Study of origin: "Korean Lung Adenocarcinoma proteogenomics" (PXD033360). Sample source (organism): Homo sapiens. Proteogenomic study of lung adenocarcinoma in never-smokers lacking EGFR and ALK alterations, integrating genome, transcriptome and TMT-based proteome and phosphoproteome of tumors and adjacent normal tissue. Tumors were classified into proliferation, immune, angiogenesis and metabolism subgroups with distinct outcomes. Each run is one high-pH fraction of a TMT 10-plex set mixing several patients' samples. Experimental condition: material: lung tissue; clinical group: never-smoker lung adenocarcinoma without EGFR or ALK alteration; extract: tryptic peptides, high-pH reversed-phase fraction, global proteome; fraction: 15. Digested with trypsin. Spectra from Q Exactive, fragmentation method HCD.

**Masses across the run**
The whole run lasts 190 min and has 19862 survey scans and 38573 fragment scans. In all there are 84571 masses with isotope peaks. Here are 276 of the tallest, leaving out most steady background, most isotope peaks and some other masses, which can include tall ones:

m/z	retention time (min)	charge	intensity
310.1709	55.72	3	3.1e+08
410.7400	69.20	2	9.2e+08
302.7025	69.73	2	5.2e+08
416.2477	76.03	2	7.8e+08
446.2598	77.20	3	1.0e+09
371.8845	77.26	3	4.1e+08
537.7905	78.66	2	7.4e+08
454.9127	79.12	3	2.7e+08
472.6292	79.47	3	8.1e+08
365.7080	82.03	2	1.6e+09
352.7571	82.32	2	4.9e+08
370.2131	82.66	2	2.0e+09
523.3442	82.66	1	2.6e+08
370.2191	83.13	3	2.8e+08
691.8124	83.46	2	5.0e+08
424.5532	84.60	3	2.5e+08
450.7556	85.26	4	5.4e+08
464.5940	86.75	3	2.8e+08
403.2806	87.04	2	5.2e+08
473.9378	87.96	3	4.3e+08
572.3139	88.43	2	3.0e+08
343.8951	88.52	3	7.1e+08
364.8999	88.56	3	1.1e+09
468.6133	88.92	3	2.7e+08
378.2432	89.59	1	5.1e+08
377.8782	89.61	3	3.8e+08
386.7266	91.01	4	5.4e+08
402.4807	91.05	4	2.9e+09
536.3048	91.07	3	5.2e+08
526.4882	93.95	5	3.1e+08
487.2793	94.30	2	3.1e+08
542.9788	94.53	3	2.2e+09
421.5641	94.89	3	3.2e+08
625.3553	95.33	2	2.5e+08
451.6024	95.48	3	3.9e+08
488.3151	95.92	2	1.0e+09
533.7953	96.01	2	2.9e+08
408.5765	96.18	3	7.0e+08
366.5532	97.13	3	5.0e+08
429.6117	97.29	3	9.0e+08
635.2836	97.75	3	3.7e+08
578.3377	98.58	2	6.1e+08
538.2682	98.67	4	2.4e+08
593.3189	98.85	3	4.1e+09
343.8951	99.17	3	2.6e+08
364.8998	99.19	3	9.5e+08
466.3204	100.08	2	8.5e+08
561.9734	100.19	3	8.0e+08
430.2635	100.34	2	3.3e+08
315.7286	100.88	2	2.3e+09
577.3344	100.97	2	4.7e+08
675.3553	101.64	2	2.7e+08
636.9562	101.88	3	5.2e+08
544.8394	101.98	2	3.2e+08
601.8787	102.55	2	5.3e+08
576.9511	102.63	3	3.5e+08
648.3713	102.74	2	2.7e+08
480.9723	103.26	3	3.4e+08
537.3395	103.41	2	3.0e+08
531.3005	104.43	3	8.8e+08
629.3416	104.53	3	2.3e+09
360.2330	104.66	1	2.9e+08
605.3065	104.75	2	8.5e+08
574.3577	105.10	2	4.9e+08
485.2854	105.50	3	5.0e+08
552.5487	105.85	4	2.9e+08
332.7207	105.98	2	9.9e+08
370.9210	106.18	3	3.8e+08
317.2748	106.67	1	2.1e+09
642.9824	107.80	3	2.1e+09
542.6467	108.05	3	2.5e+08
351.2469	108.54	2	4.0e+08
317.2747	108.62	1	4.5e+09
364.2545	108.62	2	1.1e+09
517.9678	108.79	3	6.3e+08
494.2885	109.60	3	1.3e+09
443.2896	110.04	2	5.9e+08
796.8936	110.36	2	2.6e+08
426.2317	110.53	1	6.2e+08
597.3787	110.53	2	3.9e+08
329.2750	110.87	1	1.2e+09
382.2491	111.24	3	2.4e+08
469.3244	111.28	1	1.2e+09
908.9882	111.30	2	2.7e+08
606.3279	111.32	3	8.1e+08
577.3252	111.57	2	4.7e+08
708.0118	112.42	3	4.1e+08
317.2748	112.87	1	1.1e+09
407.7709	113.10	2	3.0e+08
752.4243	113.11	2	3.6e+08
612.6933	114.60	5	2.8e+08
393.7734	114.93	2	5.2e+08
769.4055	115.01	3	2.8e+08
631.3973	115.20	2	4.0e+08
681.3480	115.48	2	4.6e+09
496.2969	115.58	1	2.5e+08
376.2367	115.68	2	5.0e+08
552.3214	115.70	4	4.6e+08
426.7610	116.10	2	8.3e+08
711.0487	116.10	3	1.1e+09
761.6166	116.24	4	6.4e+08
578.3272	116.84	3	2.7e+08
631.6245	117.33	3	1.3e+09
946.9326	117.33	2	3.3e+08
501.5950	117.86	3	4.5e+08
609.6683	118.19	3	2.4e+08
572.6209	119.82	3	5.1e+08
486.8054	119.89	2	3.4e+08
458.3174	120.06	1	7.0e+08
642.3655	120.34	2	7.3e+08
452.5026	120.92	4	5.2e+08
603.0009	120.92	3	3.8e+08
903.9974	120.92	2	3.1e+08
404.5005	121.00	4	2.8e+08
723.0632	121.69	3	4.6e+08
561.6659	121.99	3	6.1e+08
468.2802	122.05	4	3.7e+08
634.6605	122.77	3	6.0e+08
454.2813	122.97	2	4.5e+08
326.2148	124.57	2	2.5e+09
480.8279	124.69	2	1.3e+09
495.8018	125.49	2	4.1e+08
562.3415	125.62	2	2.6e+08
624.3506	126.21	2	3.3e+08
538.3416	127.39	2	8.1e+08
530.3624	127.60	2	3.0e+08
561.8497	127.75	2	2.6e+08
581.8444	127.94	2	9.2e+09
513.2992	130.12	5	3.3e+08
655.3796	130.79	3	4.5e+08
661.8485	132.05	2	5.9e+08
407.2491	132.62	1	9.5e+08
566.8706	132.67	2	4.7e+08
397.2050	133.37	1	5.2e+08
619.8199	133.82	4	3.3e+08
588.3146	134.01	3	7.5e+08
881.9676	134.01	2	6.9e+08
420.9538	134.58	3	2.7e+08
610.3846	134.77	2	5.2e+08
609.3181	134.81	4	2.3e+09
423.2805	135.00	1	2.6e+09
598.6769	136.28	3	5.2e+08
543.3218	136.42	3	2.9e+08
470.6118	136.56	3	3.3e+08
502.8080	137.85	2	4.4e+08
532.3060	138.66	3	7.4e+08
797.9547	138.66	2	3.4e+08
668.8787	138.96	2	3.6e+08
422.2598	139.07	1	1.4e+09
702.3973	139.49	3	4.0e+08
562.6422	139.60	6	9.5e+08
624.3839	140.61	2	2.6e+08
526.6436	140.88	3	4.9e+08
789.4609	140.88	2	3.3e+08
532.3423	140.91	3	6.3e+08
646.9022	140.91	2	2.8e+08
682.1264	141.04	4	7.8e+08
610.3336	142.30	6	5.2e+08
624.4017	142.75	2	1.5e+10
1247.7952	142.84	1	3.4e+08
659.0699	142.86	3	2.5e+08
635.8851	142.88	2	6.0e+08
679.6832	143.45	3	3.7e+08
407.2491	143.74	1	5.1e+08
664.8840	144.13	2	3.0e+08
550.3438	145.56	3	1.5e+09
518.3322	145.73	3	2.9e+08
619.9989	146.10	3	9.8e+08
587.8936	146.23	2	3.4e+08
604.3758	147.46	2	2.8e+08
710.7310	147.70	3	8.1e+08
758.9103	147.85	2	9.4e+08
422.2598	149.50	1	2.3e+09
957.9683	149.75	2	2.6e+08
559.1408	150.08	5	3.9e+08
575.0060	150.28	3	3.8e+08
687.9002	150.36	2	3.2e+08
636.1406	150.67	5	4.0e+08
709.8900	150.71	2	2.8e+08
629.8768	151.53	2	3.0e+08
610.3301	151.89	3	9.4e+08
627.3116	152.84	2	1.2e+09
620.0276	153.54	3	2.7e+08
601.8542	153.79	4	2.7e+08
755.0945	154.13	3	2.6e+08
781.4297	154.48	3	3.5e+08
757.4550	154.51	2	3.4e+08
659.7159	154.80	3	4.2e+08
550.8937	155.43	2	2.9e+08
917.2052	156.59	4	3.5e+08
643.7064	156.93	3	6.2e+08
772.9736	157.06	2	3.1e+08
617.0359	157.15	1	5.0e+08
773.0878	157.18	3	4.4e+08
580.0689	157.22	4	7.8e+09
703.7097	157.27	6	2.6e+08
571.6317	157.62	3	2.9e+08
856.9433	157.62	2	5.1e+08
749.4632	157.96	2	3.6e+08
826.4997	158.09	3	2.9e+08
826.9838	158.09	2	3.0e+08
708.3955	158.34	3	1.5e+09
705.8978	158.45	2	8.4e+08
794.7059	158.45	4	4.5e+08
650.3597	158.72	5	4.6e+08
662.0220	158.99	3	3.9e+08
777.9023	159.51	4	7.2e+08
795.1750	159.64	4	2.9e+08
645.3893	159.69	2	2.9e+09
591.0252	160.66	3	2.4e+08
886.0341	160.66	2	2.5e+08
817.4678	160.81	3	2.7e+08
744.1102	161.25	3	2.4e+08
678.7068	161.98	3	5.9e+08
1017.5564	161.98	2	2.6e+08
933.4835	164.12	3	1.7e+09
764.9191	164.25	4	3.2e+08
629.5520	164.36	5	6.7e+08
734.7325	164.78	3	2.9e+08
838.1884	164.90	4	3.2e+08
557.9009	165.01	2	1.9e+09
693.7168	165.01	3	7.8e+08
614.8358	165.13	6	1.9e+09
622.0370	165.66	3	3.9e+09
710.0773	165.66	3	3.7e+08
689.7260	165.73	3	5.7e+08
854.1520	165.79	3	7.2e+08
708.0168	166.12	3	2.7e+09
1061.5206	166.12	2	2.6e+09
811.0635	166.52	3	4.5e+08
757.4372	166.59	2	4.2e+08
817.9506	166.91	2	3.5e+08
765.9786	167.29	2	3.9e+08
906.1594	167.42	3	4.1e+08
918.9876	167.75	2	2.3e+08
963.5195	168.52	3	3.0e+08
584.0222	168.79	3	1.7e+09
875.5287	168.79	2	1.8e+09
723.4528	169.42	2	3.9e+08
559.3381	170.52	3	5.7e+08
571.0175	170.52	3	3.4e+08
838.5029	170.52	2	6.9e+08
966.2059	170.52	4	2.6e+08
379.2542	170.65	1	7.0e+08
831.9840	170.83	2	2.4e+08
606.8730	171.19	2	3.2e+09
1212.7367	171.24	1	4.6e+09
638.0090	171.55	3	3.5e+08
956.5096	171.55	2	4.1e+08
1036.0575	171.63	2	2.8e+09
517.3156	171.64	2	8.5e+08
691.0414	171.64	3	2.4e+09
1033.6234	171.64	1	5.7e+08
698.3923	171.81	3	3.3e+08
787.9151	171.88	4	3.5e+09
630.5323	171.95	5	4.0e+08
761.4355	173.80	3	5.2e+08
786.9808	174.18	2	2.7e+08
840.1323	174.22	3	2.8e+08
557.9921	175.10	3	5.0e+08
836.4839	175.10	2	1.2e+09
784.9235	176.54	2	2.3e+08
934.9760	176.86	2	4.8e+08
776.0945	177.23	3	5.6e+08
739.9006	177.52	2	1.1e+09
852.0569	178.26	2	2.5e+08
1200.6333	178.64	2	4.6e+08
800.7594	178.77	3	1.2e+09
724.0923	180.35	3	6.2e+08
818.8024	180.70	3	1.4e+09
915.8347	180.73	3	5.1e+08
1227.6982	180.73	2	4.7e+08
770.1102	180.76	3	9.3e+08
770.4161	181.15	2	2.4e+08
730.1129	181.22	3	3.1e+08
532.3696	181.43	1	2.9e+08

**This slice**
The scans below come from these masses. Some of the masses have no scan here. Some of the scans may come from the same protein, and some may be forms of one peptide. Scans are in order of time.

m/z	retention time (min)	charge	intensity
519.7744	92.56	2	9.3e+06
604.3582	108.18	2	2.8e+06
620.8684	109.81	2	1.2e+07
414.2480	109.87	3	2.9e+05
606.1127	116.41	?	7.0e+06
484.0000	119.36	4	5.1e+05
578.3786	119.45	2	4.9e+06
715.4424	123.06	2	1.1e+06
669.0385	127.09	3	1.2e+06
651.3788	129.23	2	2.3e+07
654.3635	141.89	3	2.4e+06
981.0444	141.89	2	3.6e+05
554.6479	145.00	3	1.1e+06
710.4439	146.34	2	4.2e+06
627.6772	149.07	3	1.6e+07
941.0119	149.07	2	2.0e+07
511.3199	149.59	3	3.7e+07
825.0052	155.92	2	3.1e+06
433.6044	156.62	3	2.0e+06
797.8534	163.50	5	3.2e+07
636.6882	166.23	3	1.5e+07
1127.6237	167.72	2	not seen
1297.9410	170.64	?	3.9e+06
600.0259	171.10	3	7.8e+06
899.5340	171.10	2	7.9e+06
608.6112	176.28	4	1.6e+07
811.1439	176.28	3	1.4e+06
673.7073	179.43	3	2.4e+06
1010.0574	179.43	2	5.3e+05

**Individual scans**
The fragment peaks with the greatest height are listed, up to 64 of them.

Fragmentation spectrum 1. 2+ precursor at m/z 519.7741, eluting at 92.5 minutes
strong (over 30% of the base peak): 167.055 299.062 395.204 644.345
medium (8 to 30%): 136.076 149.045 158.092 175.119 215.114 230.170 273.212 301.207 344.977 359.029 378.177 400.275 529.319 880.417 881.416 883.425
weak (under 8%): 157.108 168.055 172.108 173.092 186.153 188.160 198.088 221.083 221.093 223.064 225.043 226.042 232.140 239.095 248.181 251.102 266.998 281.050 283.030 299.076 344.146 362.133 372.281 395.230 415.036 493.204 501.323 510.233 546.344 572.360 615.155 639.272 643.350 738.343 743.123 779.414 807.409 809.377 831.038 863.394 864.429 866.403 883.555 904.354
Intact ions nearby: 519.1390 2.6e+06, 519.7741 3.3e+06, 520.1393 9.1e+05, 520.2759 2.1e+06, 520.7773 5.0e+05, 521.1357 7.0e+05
Best hit: (+229.16)-AVEDYGR - 99%
Marked peaks: 395.20 [y3], 644.35 [b4], 175.12 [y1], 230.17 [cleaved tag], 301.21 [b1], 136.08 [immonium Y], 158.09 [y1-17], 529.32 [b3], 400.28 [b2], 273.21 [a1], 215.11 [y2-17], 378.18 [y3-17], 510.23 [y4], 738.34 [y6], 344.15 [internal VED], 232.14 [y2], 807.41 [b5], 372.28 [a2], 864.43 [b6], 501.32 [a3], 779.41 [a5], 639.27 [y5], 493.20 [y4-17], 221.09 [internal YG], 157.11 [y1-18]

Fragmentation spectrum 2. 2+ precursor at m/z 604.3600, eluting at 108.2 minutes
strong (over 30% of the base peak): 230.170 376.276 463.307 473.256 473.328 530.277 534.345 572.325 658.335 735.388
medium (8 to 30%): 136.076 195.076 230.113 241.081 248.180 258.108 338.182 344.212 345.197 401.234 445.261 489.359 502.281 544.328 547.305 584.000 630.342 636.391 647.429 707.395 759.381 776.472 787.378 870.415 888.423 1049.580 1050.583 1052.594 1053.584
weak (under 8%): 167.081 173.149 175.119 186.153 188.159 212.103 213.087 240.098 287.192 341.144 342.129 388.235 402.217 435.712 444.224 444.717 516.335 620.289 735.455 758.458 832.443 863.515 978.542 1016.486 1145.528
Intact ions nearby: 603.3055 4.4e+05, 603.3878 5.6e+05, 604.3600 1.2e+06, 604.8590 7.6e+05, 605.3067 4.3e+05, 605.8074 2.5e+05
Best hit: (+229.16)-GDLGM(+15.99)LK(+229.16) - 60% or other - 40%
Marked peaks: 230.17 [cleaved tag], 376.28 [y1], 572.33 [b4], 544.33 [a4], 636.39 [y3], 489.36 [y2], 402.22 [b2], 832.44 [b6], 287.19 [b1]

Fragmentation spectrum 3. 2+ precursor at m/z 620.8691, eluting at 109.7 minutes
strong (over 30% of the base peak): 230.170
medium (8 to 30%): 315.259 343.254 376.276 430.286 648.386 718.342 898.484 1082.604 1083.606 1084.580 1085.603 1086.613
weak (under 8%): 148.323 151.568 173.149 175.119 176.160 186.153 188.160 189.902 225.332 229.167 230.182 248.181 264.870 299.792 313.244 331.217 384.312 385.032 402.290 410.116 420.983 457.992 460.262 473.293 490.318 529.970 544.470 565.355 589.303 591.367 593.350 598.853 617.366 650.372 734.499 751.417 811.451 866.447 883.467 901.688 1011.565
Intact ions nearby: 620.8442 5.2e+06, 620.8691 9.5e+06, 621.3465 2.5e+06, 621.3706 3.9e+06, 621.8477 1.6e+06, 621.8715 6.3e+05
Best hit: (+229.16)-ISYGTNK(+229.16) - 99%
Marked peaks: 230.17 [cleaved tag], 898.48 [y6], 376.28 [y1], 343.25 [b1], 315.26 [a1], 648.39 [y4], 430.29 [b2], 593.35 [b3], 811.45 [y5], 591.37 [y3], 490.32 [y2], 650.37 [b4], 402.29 [a2], 565.36 [a3], 751.42 [b5], 473.29 [y2-17]

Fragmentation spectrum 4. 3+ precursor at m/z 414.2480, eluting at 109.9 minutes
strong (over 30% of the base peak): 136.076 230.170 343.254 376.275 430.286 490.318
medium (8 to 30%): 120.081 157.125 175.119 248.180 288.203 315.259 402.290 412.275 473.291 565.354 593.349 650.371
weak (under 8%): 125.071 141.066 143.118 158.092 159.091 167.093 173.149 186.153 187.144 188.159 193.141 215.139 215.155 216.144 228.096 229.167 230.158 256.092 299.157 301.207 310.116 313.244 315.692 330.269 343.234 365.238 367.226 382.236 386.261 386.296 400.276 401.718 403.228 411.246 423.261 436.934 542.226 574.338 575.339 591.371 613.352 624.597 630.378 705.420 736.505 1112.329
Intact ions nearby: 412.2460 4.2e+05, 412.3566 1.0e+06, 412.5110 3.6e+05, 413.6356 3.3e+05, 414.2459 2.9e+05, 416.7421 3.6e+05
The same neutral mass as scan 3, at another charge and at about the same time. Recurring here: that scan's b1, b2, b3, b4, y1, y2 and y3.
Best hit: (+229.16)-ISYGTNK(+229.16) - 98%
Marked peaks: 230.17 [cleaved tag], 430.29 [b2], 136.08 [immonium Y], 376.28 [y1], 343.25 [b1], 490.32 [y2], 650.37 [b4], 593.35 [b3], 315.26 [a1], 412.28 [b2-18], 565.35 [a3], 473.29 [y2-17], 402.29 [a2], 575.34 [b3-18], 630.38 [y4-18], 315.69 [y4-18^2+], 591.37 [y3], 574.34 [y3-17]

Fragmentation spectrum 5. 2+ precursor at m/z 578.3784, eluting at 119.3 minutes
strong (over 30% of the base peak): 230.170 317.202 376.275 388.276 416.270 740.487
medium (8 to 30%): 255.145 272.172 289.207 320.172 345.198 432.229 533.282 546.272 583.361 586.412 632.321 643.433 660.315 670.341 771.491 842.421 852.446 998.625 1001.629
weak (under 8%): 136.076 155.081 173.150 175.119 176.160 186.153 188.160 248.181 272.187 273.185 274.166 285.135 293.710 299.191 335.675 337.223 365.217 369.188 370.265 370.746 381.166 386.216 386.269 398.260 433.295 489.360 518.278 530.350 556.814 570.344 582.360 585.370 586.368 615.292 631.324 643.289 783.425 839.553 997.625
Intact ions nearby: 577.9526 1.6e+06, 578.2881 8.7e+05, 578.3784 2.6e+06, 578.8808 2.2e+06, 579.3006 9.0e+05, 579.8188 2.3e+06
Best hit: (+229.16)-SVPGPLK(+229.16) - 98%
Marked peaks: 740.49 [y5], 317.20 [b1], 230.17 [cleaved tag], 416.27 [b2], 376.28 [y1], 388.28 [a2], 643.43 [y4], 586.41 [y3], 289.21 [a1], 398.26 [b2-18], 489.36 [y2], 839.55 [y6], 570.34 [b4], 370.75 [y5^2+], 155.08 [internal PG], 365.22 [internal PGPL]

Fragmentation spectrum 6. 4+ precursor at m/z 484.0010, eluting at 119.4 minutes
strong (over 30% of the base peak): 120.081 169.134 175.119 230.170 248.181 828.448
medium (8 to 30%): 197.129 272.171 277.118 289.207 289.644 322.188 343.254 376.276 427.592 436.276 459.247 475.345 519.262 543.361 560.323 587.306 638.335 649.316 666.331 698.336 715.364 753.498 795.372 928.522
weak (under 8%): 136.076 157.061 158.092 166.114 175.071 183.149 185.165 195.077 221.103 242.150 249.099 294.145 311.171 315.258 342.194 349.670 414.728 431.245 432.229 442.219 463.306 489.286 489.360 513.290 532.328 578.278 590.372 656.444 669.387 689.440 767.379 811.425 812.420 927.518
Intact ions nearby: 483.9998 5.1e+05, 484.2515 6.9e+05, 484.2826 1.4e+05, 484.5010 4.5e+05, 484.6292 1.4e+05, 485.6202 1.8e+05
Best hit: (+229.16)-SDSFENPVLQQHFR - 99%
Marked peaks: 230.17 [cleaved tag], 828.45 [y6], 120.08 [immonium F], 175.12 [y1], 715.36 [y5], 289.21 [a1], 587.31 [y4], 459.25 [y3], 519.26 [b3], 322.19 [y2], 795.37 [b5], 638.34 [a4], 698.34 [y5-17], 666.33 [b4], 928.52 [y7 isotope], 927.52 [y7], 414.73 [y6^2+], 767.38 [a5], 158.09 [y1-17], 349.67 [y5-17^2+], 432.23 [b2], 442.22 [y3-17], 342.19 [y8^3+], 811.43 [y6-17], 311.17 [internal NPV]
Further peaks fit a co-eluting peptide: (+229.16)-TTQHPLALLAR, 3+, precursor 483.96. Ions: 543.36 [y5], 560.32 [b3], 656.44 [y6], 753.50 [y7]

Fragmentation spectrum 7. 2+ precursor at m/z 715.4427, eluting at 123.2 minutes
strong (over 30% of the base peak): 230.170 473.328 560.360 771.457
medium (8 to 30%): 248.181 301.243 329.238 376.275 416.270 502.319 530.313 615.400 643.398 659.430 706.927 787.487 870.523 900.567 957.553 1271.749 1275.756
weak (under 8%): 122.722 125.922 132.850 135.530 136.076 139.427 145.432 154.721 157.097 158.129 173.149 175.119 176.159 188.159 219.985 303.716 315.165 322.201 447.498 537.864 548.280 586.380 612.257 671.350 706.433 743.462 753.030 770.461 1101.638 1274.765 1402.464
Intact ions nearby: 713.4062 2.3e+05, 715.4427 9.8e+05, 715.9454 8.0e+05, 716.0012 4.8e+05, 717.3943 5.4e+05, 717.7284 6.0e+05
Best hit: (+229.16)-VSNLQVSPK(+229.16) - 99%
Marked peaks: 230.17 [cleaved tag], 473.33 [y2], 771.46 [b5], 560.36 [y3], 301.24 [a1], 376.28 [y1], 530.31 [b3], 329.24 [b1], 870.52 [b6], 643.40 [b4], 957.55 [b7], 659.43 [y4], 706.93 [prec-17^2+], 416.27 [b2], 615.40 [a4], 502.32 [a3], 900.57 [y6], 787.49 [y5], 1101.64 [y8], 743.46 [a5], 706.43 [prec-18^2+], 770.46 [y5-17], 315.17 [internal SNL]

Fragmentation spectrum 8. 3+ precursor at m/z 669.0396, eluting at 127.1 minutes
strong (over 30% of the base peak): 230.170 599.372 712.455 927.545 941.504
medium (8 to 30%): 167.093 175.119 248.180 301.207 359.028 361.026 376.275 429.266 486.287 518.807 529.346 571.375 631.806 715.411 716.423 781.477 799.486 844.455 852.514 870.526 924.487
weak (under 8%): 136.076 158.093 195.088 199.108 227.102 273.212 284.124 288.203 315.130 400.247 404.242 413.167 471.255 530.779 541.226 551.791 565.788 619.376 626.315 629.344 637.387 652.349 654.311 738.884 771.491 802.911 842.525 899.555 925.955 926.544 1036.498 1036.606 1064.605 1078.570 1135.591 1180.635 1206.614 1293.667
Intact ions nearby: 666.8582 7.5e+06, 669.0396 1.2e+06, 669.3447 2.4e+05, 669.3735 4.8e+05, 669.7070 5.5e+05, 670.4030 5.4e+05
Best hit: (+229.16)-AQGLLSAGHPEGEQIIR - 99%
Marked peaks: 941.50 [y8], 927.55 [b8], 599.37 [b4], 230.17 [cleaved tag], 712.46 [b5], 799.49 [b6], 715.41 [y6], 175.12 [y1], 486.29 [b3], 870.53 [b7], 571.38 [a4], 844.46 [y7], 167.09 [internal GH-28], 529.35 [y4], 301.21 [b1], 429.27 [b2], 781.48 [b6-18], 852.51 [b7-18], 541.23 [internal PEGEQ], 471.26 [y8^2+], 227.10 [internal PE], 199.11 [internal PE-28], 1135.59 [y10], 1036.61 [a9], 1078.57 [y9], 413.17 [internal PEGE], 315.13 [internal GEQ], 654.31 [internal PEGEQI], 284.12 [internal PEG], 899.56 [a8], 738.88 [b13^2+], 288.20 [y2], 771.49 [a6], 1206.61 [y11], 273.21 [a1], 842.53 [a7], 530.78 [y9-18^2+], 802.91 [b14^2+], 158.09 [y1-17], 1064.61 [b9], 195.09 [internal GH]

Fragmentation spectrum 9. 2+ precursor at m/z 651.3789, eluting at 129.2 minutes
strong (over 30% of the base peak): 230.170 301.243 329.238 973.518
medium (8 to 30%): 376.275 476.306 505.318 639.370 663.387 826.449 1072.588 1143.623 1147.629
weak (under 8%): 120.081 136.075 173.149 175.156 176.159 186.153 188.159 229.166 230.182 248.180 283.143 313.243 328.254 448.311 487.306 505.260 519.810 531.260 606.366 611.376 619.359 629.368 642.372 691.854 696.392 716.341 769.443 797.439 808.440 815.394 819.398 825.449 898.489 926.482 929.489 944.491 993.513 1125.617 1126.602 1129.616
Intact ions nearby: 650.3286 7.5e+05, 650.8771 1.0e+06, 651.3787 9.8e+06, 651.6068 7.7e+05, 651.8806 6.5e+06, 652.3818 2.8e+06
Best hit: (+229.16)-VFYGTEK(+229.16) - 99%
Marked peaks: 230.17 [cleaved tag], 329.24 [b1], 301.24 [a1], 973.52 [y6], 476.31 [b2], 663.39 [y4], 376.28 [y1], 826.45 [y5], 639.37 [b3], 505.32 [y2], 448.31 [a2], 696.39 [b4], 606.37 [y3], 611.38 [a3], 926.48 [b6], 797.44 [b5], 769.44 [a5], 642.37 [prec-18^2+], 898.49 [a6], 120.08 [immonium F], 136.08 [immonium Y], 487.31 [y2-18], 808.44 [y5-18]

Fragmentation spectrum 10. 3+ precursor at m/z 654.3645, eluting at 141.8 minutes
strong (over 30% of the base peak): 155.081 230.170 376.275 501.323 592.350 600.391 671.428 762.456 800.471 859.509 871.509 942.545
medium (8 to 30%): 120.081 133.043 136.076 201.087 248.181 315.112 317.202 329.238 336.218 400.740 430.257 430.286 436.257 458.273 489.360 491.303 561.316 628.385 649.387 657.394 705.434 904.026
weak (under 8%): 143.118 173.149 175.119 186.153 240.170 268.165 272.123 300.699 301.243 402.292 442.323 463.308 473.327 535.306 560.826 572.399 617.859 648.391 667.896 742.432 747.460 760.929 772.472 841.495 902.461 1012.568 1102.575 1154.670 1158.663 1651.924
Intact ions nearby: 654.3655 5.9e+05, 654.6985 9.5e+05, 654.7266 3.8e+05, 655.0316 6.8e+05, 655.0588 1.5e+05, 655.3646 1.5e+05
Best hit: (+229.16)-SIAVAEAAC(+57.02)PGITDK(+229.16) - 99%
Marked peaks: 376.28 [y1], 600.39 [b4], 592.35 [y3], 800.47 [b6], 230.17 [cleaved tag], 671.43 [b5], 859.51 [y6], 501.32 [b3], 871.51 [b7], 155.08 [internal PG], 762.46 [y5], 942.55 [b8], 133.04 [immonium C(cam)], 201.09 [internal AE], 491.30 [y2], 705.43 [y4], 430.29 [b2], 430.26 [y6^2+], 317.20 [b1], 315.11 [internal C(+57.02)PG], 268.17 [internal PGI], 402.29 [a2], 473.33 [a3], 1102.58 [b9], 772.47 [a6], 572.40 [a4], 841.50 [y6-18], 272.12 [internal AEA]

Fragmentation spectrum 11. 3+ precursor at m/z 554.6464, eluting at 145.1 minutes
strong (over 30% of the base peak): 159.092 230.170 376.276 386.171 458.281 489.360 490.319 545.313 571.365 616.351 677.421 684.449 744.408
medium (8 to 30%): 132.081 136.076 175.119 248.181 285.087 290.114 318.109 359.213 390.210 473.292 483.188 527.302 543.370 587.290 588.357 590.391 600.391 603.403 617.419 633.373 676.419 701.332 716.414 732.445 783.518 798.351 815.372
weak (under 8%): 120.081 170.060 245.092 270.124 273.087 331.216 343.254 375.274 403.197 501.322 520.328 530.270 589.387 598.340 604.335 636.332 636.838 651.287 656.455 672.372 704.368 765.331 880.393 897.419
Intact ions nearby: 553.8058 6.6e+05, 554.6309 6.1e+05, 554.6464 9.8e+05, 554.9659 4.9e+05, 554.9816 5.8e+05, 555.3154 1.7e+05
Best hit: (+229.16)-EVSAQWDQLK(+229.16) - 99%
Marked peaks: 458.28 [b2], 376.28 [y1], 230.17 [cleaved tag], 159.09 [immonium W], 744.41 [b5], 616.35 [b4], 489.36 [y2], 545.31 [b3], 359.21 [b1], 600.39 [y3-17], 527.30 [b3-18], 617.42 [y3], 716.41 [a5], 732.45 [y4], 588.36 [a4], 598.34 [b4-18], 331.22 [a1]
Further peaks fit a co-eluting peptide: (+229.16)-IDILVNNGGM(+15.99)SQR, 3+, precursor 554.63. Ions: 175.12 [y1], 390.21 [y3], 571.37 [b3], 651.29 [y6], 684.45 [b4], 765.33 [y7], 783.52 [b5]

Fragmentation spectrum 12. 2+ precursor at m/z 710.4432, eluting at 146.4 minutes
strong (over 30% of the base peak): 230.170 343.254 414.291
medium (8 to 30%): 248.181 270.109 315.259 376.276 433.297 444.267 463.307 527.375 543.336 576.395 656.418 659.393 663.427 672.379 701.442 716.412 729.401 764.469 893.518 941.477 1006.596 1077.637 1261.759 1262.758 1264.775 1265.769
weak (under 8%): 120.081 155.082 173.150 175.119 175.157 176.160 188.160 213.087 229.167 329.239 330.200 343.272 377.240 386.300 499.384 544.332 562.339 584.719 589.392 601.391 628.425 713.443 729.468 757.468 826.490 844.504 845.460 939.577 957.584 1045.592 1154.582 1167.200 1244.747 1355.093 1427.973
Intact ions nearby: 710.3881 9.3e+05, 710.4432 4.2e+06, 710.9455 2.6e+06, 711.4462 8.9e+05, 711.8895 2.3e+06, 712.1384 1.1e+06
Best hit: (+229.16)-IALETSLSK(+229.16) - 99%
Marked peaks: 230.17 [cleaved tag], 343.25 [b1], 414.29 [b2], 315.26 [a1], 376.28 [y1], 1077.64 [y8], 463.31 [y2], 656.42 [b4], 527.38 [b3], 1006.60 [y7], 764.47 [y5], 576.40 [y3], 663.43 [y4], 893.52 [y6], 701.44 [prec-18^2+], 826.49 [b6-18], 844.50 [b6], 757.47 [b5], 628.43 [a4], 939.58 [b7-18], 957.58 [b7], 499.38 [a3], 729.47 [a5], 386.30 [a2]

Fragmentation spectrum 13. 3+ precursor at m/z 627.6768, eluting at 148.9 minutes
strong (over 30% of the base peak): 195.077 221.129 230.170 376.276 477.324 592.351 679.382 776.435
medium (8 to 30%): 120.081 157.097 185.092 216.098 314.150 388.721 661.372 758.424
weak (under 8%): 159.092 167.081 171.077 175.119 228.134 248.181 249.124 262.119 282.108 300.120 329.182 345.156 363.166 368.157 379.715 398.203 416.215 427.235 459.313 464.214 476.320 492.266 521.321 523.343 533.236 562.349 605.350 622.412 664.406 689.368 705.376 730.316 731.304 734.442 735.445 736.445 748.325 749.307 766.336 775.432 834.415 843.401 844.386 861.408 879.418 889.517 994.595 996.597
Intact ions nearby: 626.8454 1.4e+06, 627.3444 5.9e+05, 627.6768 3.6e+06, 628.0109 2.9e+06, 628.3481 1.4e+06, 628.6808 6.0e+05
Best hit: TFNTSTGGLLLPSDTK(+229.16) - 99%
Marked peaks: 776.44 [y5], 477.32 [y2], 679.38 [y4], 376.28 [y1], 592.35 [y3], 230.17 [cleaved tag], 221.13 [a2], 388.72 [y5^2+], 157.10 [internal PS-28], 216.10 [internal NT], 185.09 [internal PS], 120.08 [immonium F], 661.37 [y4-18], 758.42 [y5-18], 249.12 [b2], 300.12 [internal PSD], 889.52 [y6], 749.31 [b8-17], 748.33 [b8-18], 363.17 [b3], 861.41 [b9-18], 766.34 [b8], 464.21 [b4], 459.31 [y2-18], 879.42 [b9], 228.13 [internal GGL], 262.12 [internal FN], 282.11 [internal PSD-18], 533.24 [b5-18], 167.08 [internal PS-18], 345.16 [b3-18], 329.18 [internal TGGL], 379.72 [y5-18^2+]

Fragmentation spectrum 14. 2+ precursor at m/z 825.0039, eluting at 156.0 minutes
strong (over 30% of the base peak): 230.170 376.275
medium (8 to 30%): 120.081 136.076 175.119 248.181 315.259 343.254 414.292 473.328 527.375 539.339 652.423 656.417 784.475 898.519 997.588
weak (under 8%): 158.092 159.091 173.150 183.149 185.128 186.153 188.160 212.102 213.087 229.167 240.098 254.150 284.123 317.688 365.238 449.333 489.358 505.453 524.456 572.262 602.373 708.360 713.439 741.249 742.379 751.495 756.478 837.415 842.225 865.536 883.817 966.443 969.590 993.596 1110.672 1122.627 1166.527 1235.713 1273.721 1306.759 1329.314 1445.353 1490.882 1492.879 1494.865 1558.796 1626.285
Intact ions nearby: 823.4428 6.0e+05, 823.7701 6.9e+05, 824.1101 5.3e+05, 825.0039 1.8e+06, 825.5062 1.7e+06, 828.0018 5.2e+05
Best hit: (+229.16)-IALEGANVIYK(+229.16) - 99%
Marked peaks: 230.17 [cleaved tag], 376.28 [y1], 343.25 [b1], 414.29 [b2], 539.34 [y2], 315.26 [a1], 898.52 [b7], 997.59 [b8], 656.42 [b4], 652.42 [y3], 527.38 [b3], 136.08 [immonium Y], 784.48 [b6], 969.59 [a8], 1110.67 [b9], 993.60 [y7], 1306.76 [y10], 713.44 [b5], 1122.63 [y8], 865.54 [y5], 756.48 [a6], 1235.71 [y9], 751.50 [y4], 185.13 [internal AL]

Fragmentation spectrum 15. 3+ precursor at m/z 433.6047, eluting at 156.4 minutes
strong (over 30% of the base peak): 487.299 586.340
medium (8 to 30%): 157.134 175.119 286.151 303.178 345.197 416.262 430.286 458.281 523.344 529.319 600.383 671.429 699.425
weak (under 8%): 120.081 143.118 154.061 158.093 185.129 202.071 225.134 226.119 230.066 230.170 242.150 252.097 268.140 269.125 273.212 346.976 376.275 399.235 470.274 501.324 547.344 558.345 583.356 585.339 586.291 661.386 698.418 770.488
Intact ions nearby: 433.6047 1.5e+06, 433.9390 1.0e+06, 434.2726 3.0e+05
Best hit: (+229.16)-DLAGIIAIQR - 99%
Marked peaks: 586.34 [b4], 487.30 [y4], 529.32 [b3], 600.38 [y5], 345.20 [b1], 699.43 [b5], 458.28 [b2], 416.26 [y3], 175.12 [y1], 671.43 [a5], 286.15 [y2-17], 303.18 [y2], 430.29 [a2], 157.13 [internal LA-28], 230.17 [cleaved tag], 185.13 [internal LA], 501.32 [a3], 558.35 [a4], 242.15 [internal IQ], 399.24 [y3-17], 158.09 [y1-17], 770.49 [y7], 470.27 [y4-17], 583.36 [y5-17]

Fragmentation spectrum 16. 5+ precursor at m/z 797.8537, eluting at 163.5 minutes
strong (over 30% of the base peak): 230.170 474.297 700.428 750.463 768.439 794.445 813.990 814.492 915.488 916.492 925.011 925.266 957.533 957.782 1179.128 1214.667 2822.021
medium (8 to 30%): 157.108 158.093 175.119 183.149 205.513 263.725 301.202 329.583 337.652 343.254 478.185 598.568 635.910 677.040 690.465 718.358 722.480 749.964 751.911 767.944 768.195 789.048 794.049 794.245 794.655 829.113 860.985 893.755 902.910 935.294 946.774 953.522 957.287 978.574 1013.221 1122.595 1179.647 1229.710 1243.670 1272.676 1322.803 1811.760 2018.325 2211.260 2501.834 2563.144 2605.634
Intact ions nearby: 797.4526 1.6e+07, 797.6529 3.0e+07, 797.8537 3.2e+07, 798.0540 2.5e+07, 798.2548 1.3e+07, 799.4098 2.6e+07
Best hit: (+229.16)-LFTTVRPLIEVQLSEEQIRNK(+229.16)DEEIQQLR as its M+2 isotope - 90%
Marked peaks: 700.43 [b10^2+], 794.45 [prec-17^5+ 2nd isotope], 916.49 [y7 isotope], 814.49 [b12^2+ isotope], 750.46 [b11^2+ isotope], 915.49 [y7], 230.17 [cleaved tag], 813.99 [b12^2+], 474.30 [b6^2+], 1179.13 [y17^2+], 768.44 [y6-18], 749.96 [b11^2+], 175.12 [y1], 343.25 [b1], 794.05 [prec-17^5+], 1122.60 [y16^2+], 794.25 [prec-17^5+ isotope], 829.11 [y18^3+], 978.57 [b15^2+], 635.91 [b9^2+], 157.11 [y1-18], 158.09 [y1-17]

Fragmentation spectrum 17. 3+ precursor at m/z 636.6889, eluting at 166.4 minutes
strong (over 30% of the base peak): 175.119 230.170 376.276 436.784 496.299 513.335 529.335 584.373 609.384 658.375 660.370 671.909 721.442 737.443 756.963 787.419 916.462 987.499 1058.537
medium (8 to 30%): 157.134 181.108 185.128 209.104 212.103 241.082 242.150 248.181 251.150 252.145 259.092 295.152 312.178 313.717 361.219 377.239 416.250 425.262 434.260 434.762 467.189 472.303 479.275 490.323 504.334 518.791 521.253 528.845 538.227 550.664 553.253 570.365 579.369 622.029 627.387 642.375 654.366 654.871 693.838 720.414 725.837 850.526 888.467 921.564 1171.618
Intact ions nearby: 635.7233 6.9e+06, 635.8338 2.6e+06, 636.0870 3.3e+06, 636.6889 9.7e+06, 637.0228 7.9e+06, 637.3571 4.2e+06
Best hit: (+229.16)-WLEEEAALQLALHR - 99%
Marked peaks: 916.46 [b5], 230.17 [cleaved tag], 787.42 [b4], 658.38 [b3], 496.30 [y4], 609.38 [y5], 987.50 [b6], 737.44 [y6], 1058.54 [b7], 175.12 [y1], 529.34 [b2], 720.41 [y6-17], 850.53 [y7], 416.25 [b1], 312.18 [y2], 921.56 [y8], 425.26 [y3], 295.15 [y2-17], 157.13 [internal AL-28], 251.15 [internal LH], 241.08 [internal EE-18], 259.09 [internal EE], 242.15 [internal LQ], 888.47 [a5], 185.13 [internal AL], 1171.62 [b8], 479.28 [y4-17]

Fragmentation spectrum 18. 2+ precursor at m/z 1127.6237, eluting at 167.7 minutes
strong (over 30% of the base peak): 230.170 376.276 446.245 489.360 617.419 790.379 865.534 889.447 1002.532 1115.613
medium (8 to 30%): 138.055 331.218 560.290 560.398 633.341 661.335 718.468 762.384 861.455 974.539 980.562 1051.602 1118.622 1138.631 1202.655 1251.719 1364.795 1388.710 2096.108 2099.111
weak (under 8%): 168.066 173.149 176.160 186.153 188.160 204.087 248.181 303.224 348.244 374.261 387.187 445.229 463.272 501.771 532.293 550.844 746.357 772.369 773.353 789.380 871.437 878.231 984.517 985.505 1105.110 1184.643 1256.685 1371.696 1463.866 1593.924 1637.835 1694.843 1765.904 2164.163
Best hit: (+229.16)-TDNTEVLLSADFTGAIK(+229.16) as its M+1 isotope - 99%
Marked peaks: 790.38 [b5], 376.28 [y1], 889.45 [b6], 230.17 [cleaved tag], 446.25 [b2], 1002.53 [b7], 865.53 [y6], 489.36 [y2], 617.42 [y4], 1115.61 [b8], 1138.63 [y9], 762.38 [a5], 718.47 [y5], 560.29 [b3], 1251.72 [y10], 1364.80 [y11], 661.34 [b4], 1051.60 [y8], 980.56 [y7], 1388.71 [b11], 331.22 [b1], 633.34 [a4], 560.40 [y3], 861.46 [a6], 1202.66 [b9], 974.54 [a7], 303.22 [a1], 1463.87 [y12], 1184.64 [b9-18], 773.35 [b5-17], 532.29 [a3], 871.44 [b6-18], 985.51 [b7-17], 1371.70 [b11-17], 772.37 [b5-18], 984.52 [b7-18], 387.19 [internal LSAD]

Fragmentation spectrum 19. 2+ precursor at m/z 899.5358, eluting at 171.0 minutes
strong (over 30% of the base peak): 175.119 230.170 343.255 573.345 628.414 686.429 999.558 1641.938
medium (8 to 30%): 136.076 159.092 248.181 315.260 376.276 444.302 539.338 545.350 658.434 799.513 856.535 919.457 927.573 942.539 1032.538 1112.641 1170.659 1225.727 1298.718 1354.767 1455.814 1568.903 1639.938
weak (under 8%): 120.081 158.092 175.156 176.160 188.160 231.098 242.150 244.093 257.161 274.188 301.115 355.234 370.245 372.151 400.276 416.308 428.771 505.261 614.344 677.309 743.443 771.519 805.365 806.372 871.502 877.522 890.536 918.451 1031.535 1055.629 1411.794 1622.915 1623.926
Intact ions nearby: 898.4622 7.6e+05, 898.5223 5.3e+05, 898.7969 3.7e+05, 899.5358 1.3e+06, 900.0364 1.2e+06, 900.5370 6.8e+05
Best hit: (+229.16)-LTELLGAQDGALLVR - 99%
Marked peaks: 628.41 [y6], 230.17 [cleaved tag], 573.35 [b3], 686.43 [b4], 175.12 [y1], 343.26 [b1], 999.56 [y10], 799.51 [b5], 315.26 [a1], 1455.81 [y14], 1112.64 [y11], 856.54 [b6], 1225.73 [y12], 1170.66 [b9], 444.30 [b2], 927.57 [b7], 545.35 [a3], 1298.72 [b11], 658.43 [a4], 1354.77 [y13], 942.54 [y9], 1411.79 [b12], 890.54 [prec-18^2+], 244.09 [internal QD], 370.25 [y3-17], 355.23 [internal LLGA], 257.16 [y2-17], 372.15 [internal GAQD], 1055.63 [b8], 743.44 [y7], 274.19 [y2], 871.50 [y8], 242.15 [internal LGA], 301.12 [internal QDG], 416.31 [a2], 231.10 [internal TE], 771.52 [a5], 158.09 [y1-17]

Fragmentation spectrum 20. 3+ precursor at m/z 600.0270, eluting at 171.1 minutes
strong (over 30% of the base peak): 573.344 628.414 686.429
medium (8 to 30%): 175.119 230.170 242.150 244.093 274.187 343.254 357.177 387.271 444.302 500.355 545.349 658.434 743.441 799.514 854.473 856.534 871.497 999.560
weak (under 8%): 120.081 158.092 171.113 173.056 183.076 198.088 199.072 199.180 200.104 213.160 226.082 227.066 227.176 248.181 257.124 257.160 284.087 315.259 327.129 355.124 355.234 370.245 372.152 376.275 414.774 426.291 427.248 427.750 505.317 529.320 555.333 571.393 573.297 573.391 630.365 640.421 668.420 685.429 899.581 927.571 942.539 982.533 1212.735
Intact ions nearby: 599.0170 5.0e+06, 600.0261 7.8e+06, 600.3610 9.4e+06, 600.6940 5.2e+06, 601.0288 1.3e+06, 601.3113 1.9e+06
Same neutral mass as scan 19, at another charge and at about the same time. The peaks in common include scan 19's b7, y1, y2, y6, y7, y8, y9 and y10.
Best hit: (+229.16)-LTELLGAQDGALLVR - 99%
Marked peaks: 573.34 [b3], 686.43 [b4], 628.41 [y6], 743.44 [y7], 175.12 [y1], 856.53 [b6], 799.51 [b5], 871.50 [y8], 343.25 [b1], 545.35 [a3], 854.47 [y8-17], 999.56 [y10], 244.09 [internal QD], 658.43 [a4], 500.36 [y4], 230.17 [cleaved tag], 387.27 [y3], 444.30 [b2], 274.19 [y2], 357.18 [internal DGAL], 242.15 [internal LGA], 315.26 [a1], 257.16 [y2-17], 571.39 [y5], 927.57 [b7], 668.42 [b4-18], 555.33 [b3-18], 982.53 [y10-17], 942.54 [y9], 427.75 [y8-18^2+ isotope], 427.25 [y8-18^2+], 370.25 [y3-17], 158.09 [y1-17], 355.23 [internal LLGA], 171.11 [internal LG], 372.15 [internal GAQD], 426.29 [b2-18], 257.12 [internal GAQ], 899.58 [a7], 199.18 [internal LL-28], 173.06 [internal DG], 213.16 [internal LV], 227.18 [internal LL], 200.10 [internal AQ]

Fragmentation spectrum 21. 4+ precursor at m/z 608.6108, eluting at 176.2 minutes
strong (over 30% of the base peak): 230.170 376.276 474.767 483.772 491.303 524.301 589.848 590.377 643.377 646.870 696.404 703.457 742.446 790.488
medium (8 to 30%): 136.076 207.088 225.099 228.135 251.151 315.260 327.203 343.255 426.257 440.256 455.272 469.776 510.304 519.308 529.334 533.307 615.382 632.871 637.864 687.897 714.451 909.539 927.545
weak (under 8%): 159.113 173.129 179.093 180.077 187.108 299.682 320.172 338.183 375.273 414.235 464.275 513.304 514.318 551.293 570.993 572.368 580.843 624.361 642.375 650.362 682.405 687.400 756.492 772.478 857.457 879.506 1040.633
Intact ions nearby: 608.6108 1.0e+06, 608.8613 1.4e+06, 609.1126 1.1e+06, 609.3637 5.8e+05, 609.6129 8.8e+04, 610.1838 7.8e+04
Best hit: (+229.16)-IWNVHSVLNVLHSLVDK(+229.16) - 99%
Marked peaks: 643.38 [b3], 376.28 [y1], 742.45 [b4], 483.77 [b6^2+], 790.49 [y5], 646.87 [b9^2+], 491.30 [y2], 230.17 [cleaved tag], 590.38 [y3], 474.77 [b6-18^2+], 589.85 [b8^2+], 703.46 [y4], 524.30 [b7-18^2+], 696.40 [b10^2+], 440.26 [b5^2+], 343.26 [b1], 225.10 [internal HS], 714.45 [a4], 533.31 [b7^2+], 927.55 [y6], 529.33 [b2], 615.38 [a3], 637.86 [b9-18^2+], 228.14 [internal LN], 327.20 [internal VLN], 455.27 [y6-18^2+], 207.09 [internal HS-18], 251.15 [internal LH], 315.26 [a1], 687.90 [b10-17^2+], 909.54 [y6-18], 187.11 [internal SV], 879.51 [b5], 1040.63 [y7], 414.24 [internal SVLN], 464.28 [y6^2+], 338.18 [internal LHS], 687.40 [b10-18^2+], 159.11 [internal SV-28], 580.84 [b8-18^2+], 772.48 [y5-18], 320.17 [internal LHS-18]

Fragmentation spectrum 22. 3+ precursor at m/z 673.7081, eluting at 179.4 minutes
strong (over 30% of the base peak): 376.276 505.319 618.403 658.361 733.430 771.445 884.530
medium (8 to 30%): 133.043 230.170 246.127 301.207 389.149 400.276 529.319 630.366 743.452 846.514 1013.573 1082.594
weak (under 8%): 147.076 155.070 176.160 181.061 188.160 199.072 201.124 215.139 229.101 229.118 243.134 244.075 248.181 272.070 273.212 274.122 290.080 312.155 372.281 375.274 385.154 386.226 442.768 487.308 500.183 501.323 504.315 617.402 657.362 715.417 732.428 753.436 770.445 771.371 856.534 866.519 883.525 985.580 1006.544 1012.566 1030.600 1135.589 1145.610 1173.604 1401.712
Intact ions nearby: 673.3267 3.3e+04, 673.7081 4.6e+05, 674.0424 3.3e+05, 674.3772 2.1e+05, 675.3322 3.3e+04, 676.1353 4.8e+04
Best hit: (+229.16)-AVEELLEC(+57.02)LDLEK(+229.16) - 99%
Marked peaks: 771.45 [b5], 658.36 [b4], 505.32 [y2], 376.28 [y1], 733.43 [y4], 618.40 [y3], 884.53 [b6], 1013.57 [b7], 230.17 [cleaved tag], 529.32 [b3], 389.15 [internal C(+57.02)LD], 133.04 [immonium C(cam)], 400.28 [b2], 846.51 [y5], 246.13 [internal C(+57.02)L-28], 743.45 [a5], 301.21 [b1], 630.37 [a4], 243.13 [internal EL], 487.31 [y2-18], 272.07 [internal EC(+57.02)-18], 1006.54 [y6], 274.12 [internal C(+57.02)L], 1173.60 [b8], 201.12 [internal VE-28], 290.08 [internal EC(+57.02)], 229.12 [internal VE], 753.44 [b5-18], 715.42 [y4-18], 372.28 [a2], 985.58 [a7], 273.21 [a1], 856.53 [a6], 1135.59 [y7], 501.32 [a3], 215.14 [internal EL-28], 866.52 [b6-18], 1145.61 [a8], 1401.71 [b10]

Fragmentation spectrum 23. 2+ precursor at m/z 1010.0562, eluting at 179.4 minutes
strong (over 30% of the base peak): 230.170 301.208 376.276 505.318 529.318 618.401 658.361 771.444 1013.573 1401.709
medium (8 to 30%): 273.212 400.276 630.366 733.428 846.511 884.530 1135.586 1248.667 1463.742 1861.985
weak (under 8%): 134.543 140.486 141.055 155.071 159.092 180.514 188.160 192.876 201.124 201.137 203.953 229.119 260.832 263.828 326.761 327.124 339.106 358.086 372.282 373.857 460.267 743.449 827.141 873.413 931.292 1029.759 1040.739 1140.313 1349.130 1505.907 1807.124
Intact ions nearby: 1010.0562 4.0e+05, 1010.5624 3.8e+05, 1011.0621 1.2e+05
The same neutral mass as scan 22, at another charge and at about the same time. The peaks in common include scan 22's b7, b10, y1, y2, y3, y4, y5 and y7.
Best hit: (+229.16)-AVEELLEC(+57.02)LDLEK(+229.16) - 99%
Marked peaks: 230.17 [cleaved tag], 658.36 [b4], 771.44 [b5], 376.28 [y1], 301.21 [b1], 618.40 [y3], 505.32 [y2], 1401.71 [b10], 529.32 [b3], 1013.57 [b7], 400.28 [b2], 733.43 [y4], 884.53 [b6], 1135.59 [y7], 1248.67 [y8], 630.37 [a4], 273.21 [a1], 846.51 [y5], 743.45 [a5], 201.12 [internal VE-28], 372.28 [a2], 229.12 [internal VE]

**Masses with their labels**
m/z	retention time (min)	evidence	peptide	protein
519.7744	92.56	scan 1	(+229.16)-AVEDYGR	SPTB
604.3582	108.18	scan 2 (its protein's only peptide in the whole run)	(+229.16)-GDLGM(+15.99)LK(+229.16) (uncertain)	ANKRD42, if the peptide is right (rests on one peptide)
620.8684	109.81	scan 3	(+229.16)-ISYGTNK(+229.16)	SMARCA5
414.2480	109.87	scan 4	(+229.16)-ISYGTNK(+229.16)	SMARCA5
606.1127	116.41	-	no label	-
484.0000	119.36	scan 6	(+229.16)-SDSFENPVLQQHFR	XRCC6
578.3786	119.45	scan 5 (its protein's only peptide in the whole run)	(+229.16)-SVPGPLK(+229.16)	STK4 (rests on one peptide)
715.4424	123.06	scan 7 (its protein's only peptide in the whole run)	(+229.16)-VSNLQVSPK(+229.16)	PIK3C2A (rests on one peptide)
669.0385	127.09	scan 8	(+229.16)-AQGLLSAGHPEGEQIIR	SPTB
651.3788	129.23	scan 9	(+229.16)-VFYGTEK(+229.16)	XRCC6
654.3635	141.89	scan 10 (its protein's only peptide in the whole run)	(+229.16)-SIAVAEAAC(+57.02)PGITDK(+229.16)	STK26 (rests on one peptide)
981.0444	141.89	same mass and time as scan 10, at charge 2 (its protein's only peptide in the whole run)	(+229.16)-SIAVAEAAC(+57.02)PGITDK(+229.16)	STK26 (rests on one peptide)
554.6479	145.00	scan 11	(+229.16)-EVSAQWDQLK(+229.16)	SPTB
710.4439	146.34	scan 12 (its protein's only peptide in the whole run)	(+229.16)-IALETSLSK(+229.16)	ICAM3 (rests on one peptide)
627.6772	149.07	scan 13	TFNTSTGGLLLPSDTK(+229.16)	XRCC6
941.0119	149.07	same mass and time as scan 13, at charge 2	TFNTSTGGLLLPSDTK(+229.16)	XRCC6
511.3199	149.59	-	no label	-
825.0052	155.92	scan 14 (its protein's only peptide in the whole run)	(+229.16)-IALEGANVIYK(+229.16)	TBPL1 (rests on one peptide)
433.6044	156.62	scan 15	(+229.16)-DLAGIIAIQR	SPTB
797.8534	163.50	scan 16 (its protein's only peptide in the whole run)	(+229.16)-LFTTVRPLIEVQLSEEQIRNK(+229.16)DEEIQQLR as its M+2 isotope	MYO18A (rests on one peptide)
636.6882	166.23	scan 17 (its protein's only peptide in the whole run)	(+229.16)-WLEEEAALQLALHR	PARP10 (rests on one peptide)
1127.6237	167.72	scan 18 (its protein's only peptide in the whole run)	(+229.16)-TDNTEVLLSADFTGAIK(+229.16) as its M+1 isotope	WDR44 (rests on one peptide)
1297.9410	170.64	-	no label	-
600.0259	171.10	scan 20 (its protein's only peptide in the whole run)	(+229.16)-LTELLGAQDGALLVR	TNFRSF6B (rests on one peptide)
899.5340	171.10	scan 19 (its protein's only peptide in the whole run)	(+229.16)-LTELLGAQDGALLVR	TNFRSF6B (rests on one peptide)
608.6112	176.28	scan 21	(+229.16)-IWNVHSVLNVLHSLVDK(+229.16)	EIF3L
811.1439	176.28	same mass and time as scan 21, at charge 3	(+229.16)-IWNVHSVLNVLHSLVDK(+229.16)	EIF3L
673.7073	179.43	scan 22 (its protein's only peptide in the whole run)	(+229.16)-AVEELLEC(+57.02)LDLEK(+229.16)	MYO18A (rests on one peptide)
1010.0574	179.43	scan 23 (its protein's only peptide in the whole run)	(+229.16)-AVEELLEC(+57.02)LDLEK(+229.16)	MYO18A (rests on one peptide)

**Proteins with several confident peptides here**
- Scans 1, 8, 11 and 15: 4 peptides of Spectrin beta chain, erythrocytic (SPTB, P11277). These scans cover residues 720-729, 986-995, 1632-1638 and 1647-1663 of its 2137 residues.
- Scans 6, 9 and 13: 3 peptides of X-ray repair cross-complementing protein 6 (XRCC6, P12956). These scans cover residues 86-92, 302-317 and 475-488 of its 609 residues.
- Scans 16, 22 and 23: 2 peptides of Unconventional myosin-XVIIIa (MYO18A, Q92614). These scans cover residues 1148-1160 and 1239-1267 of its 2054 residues.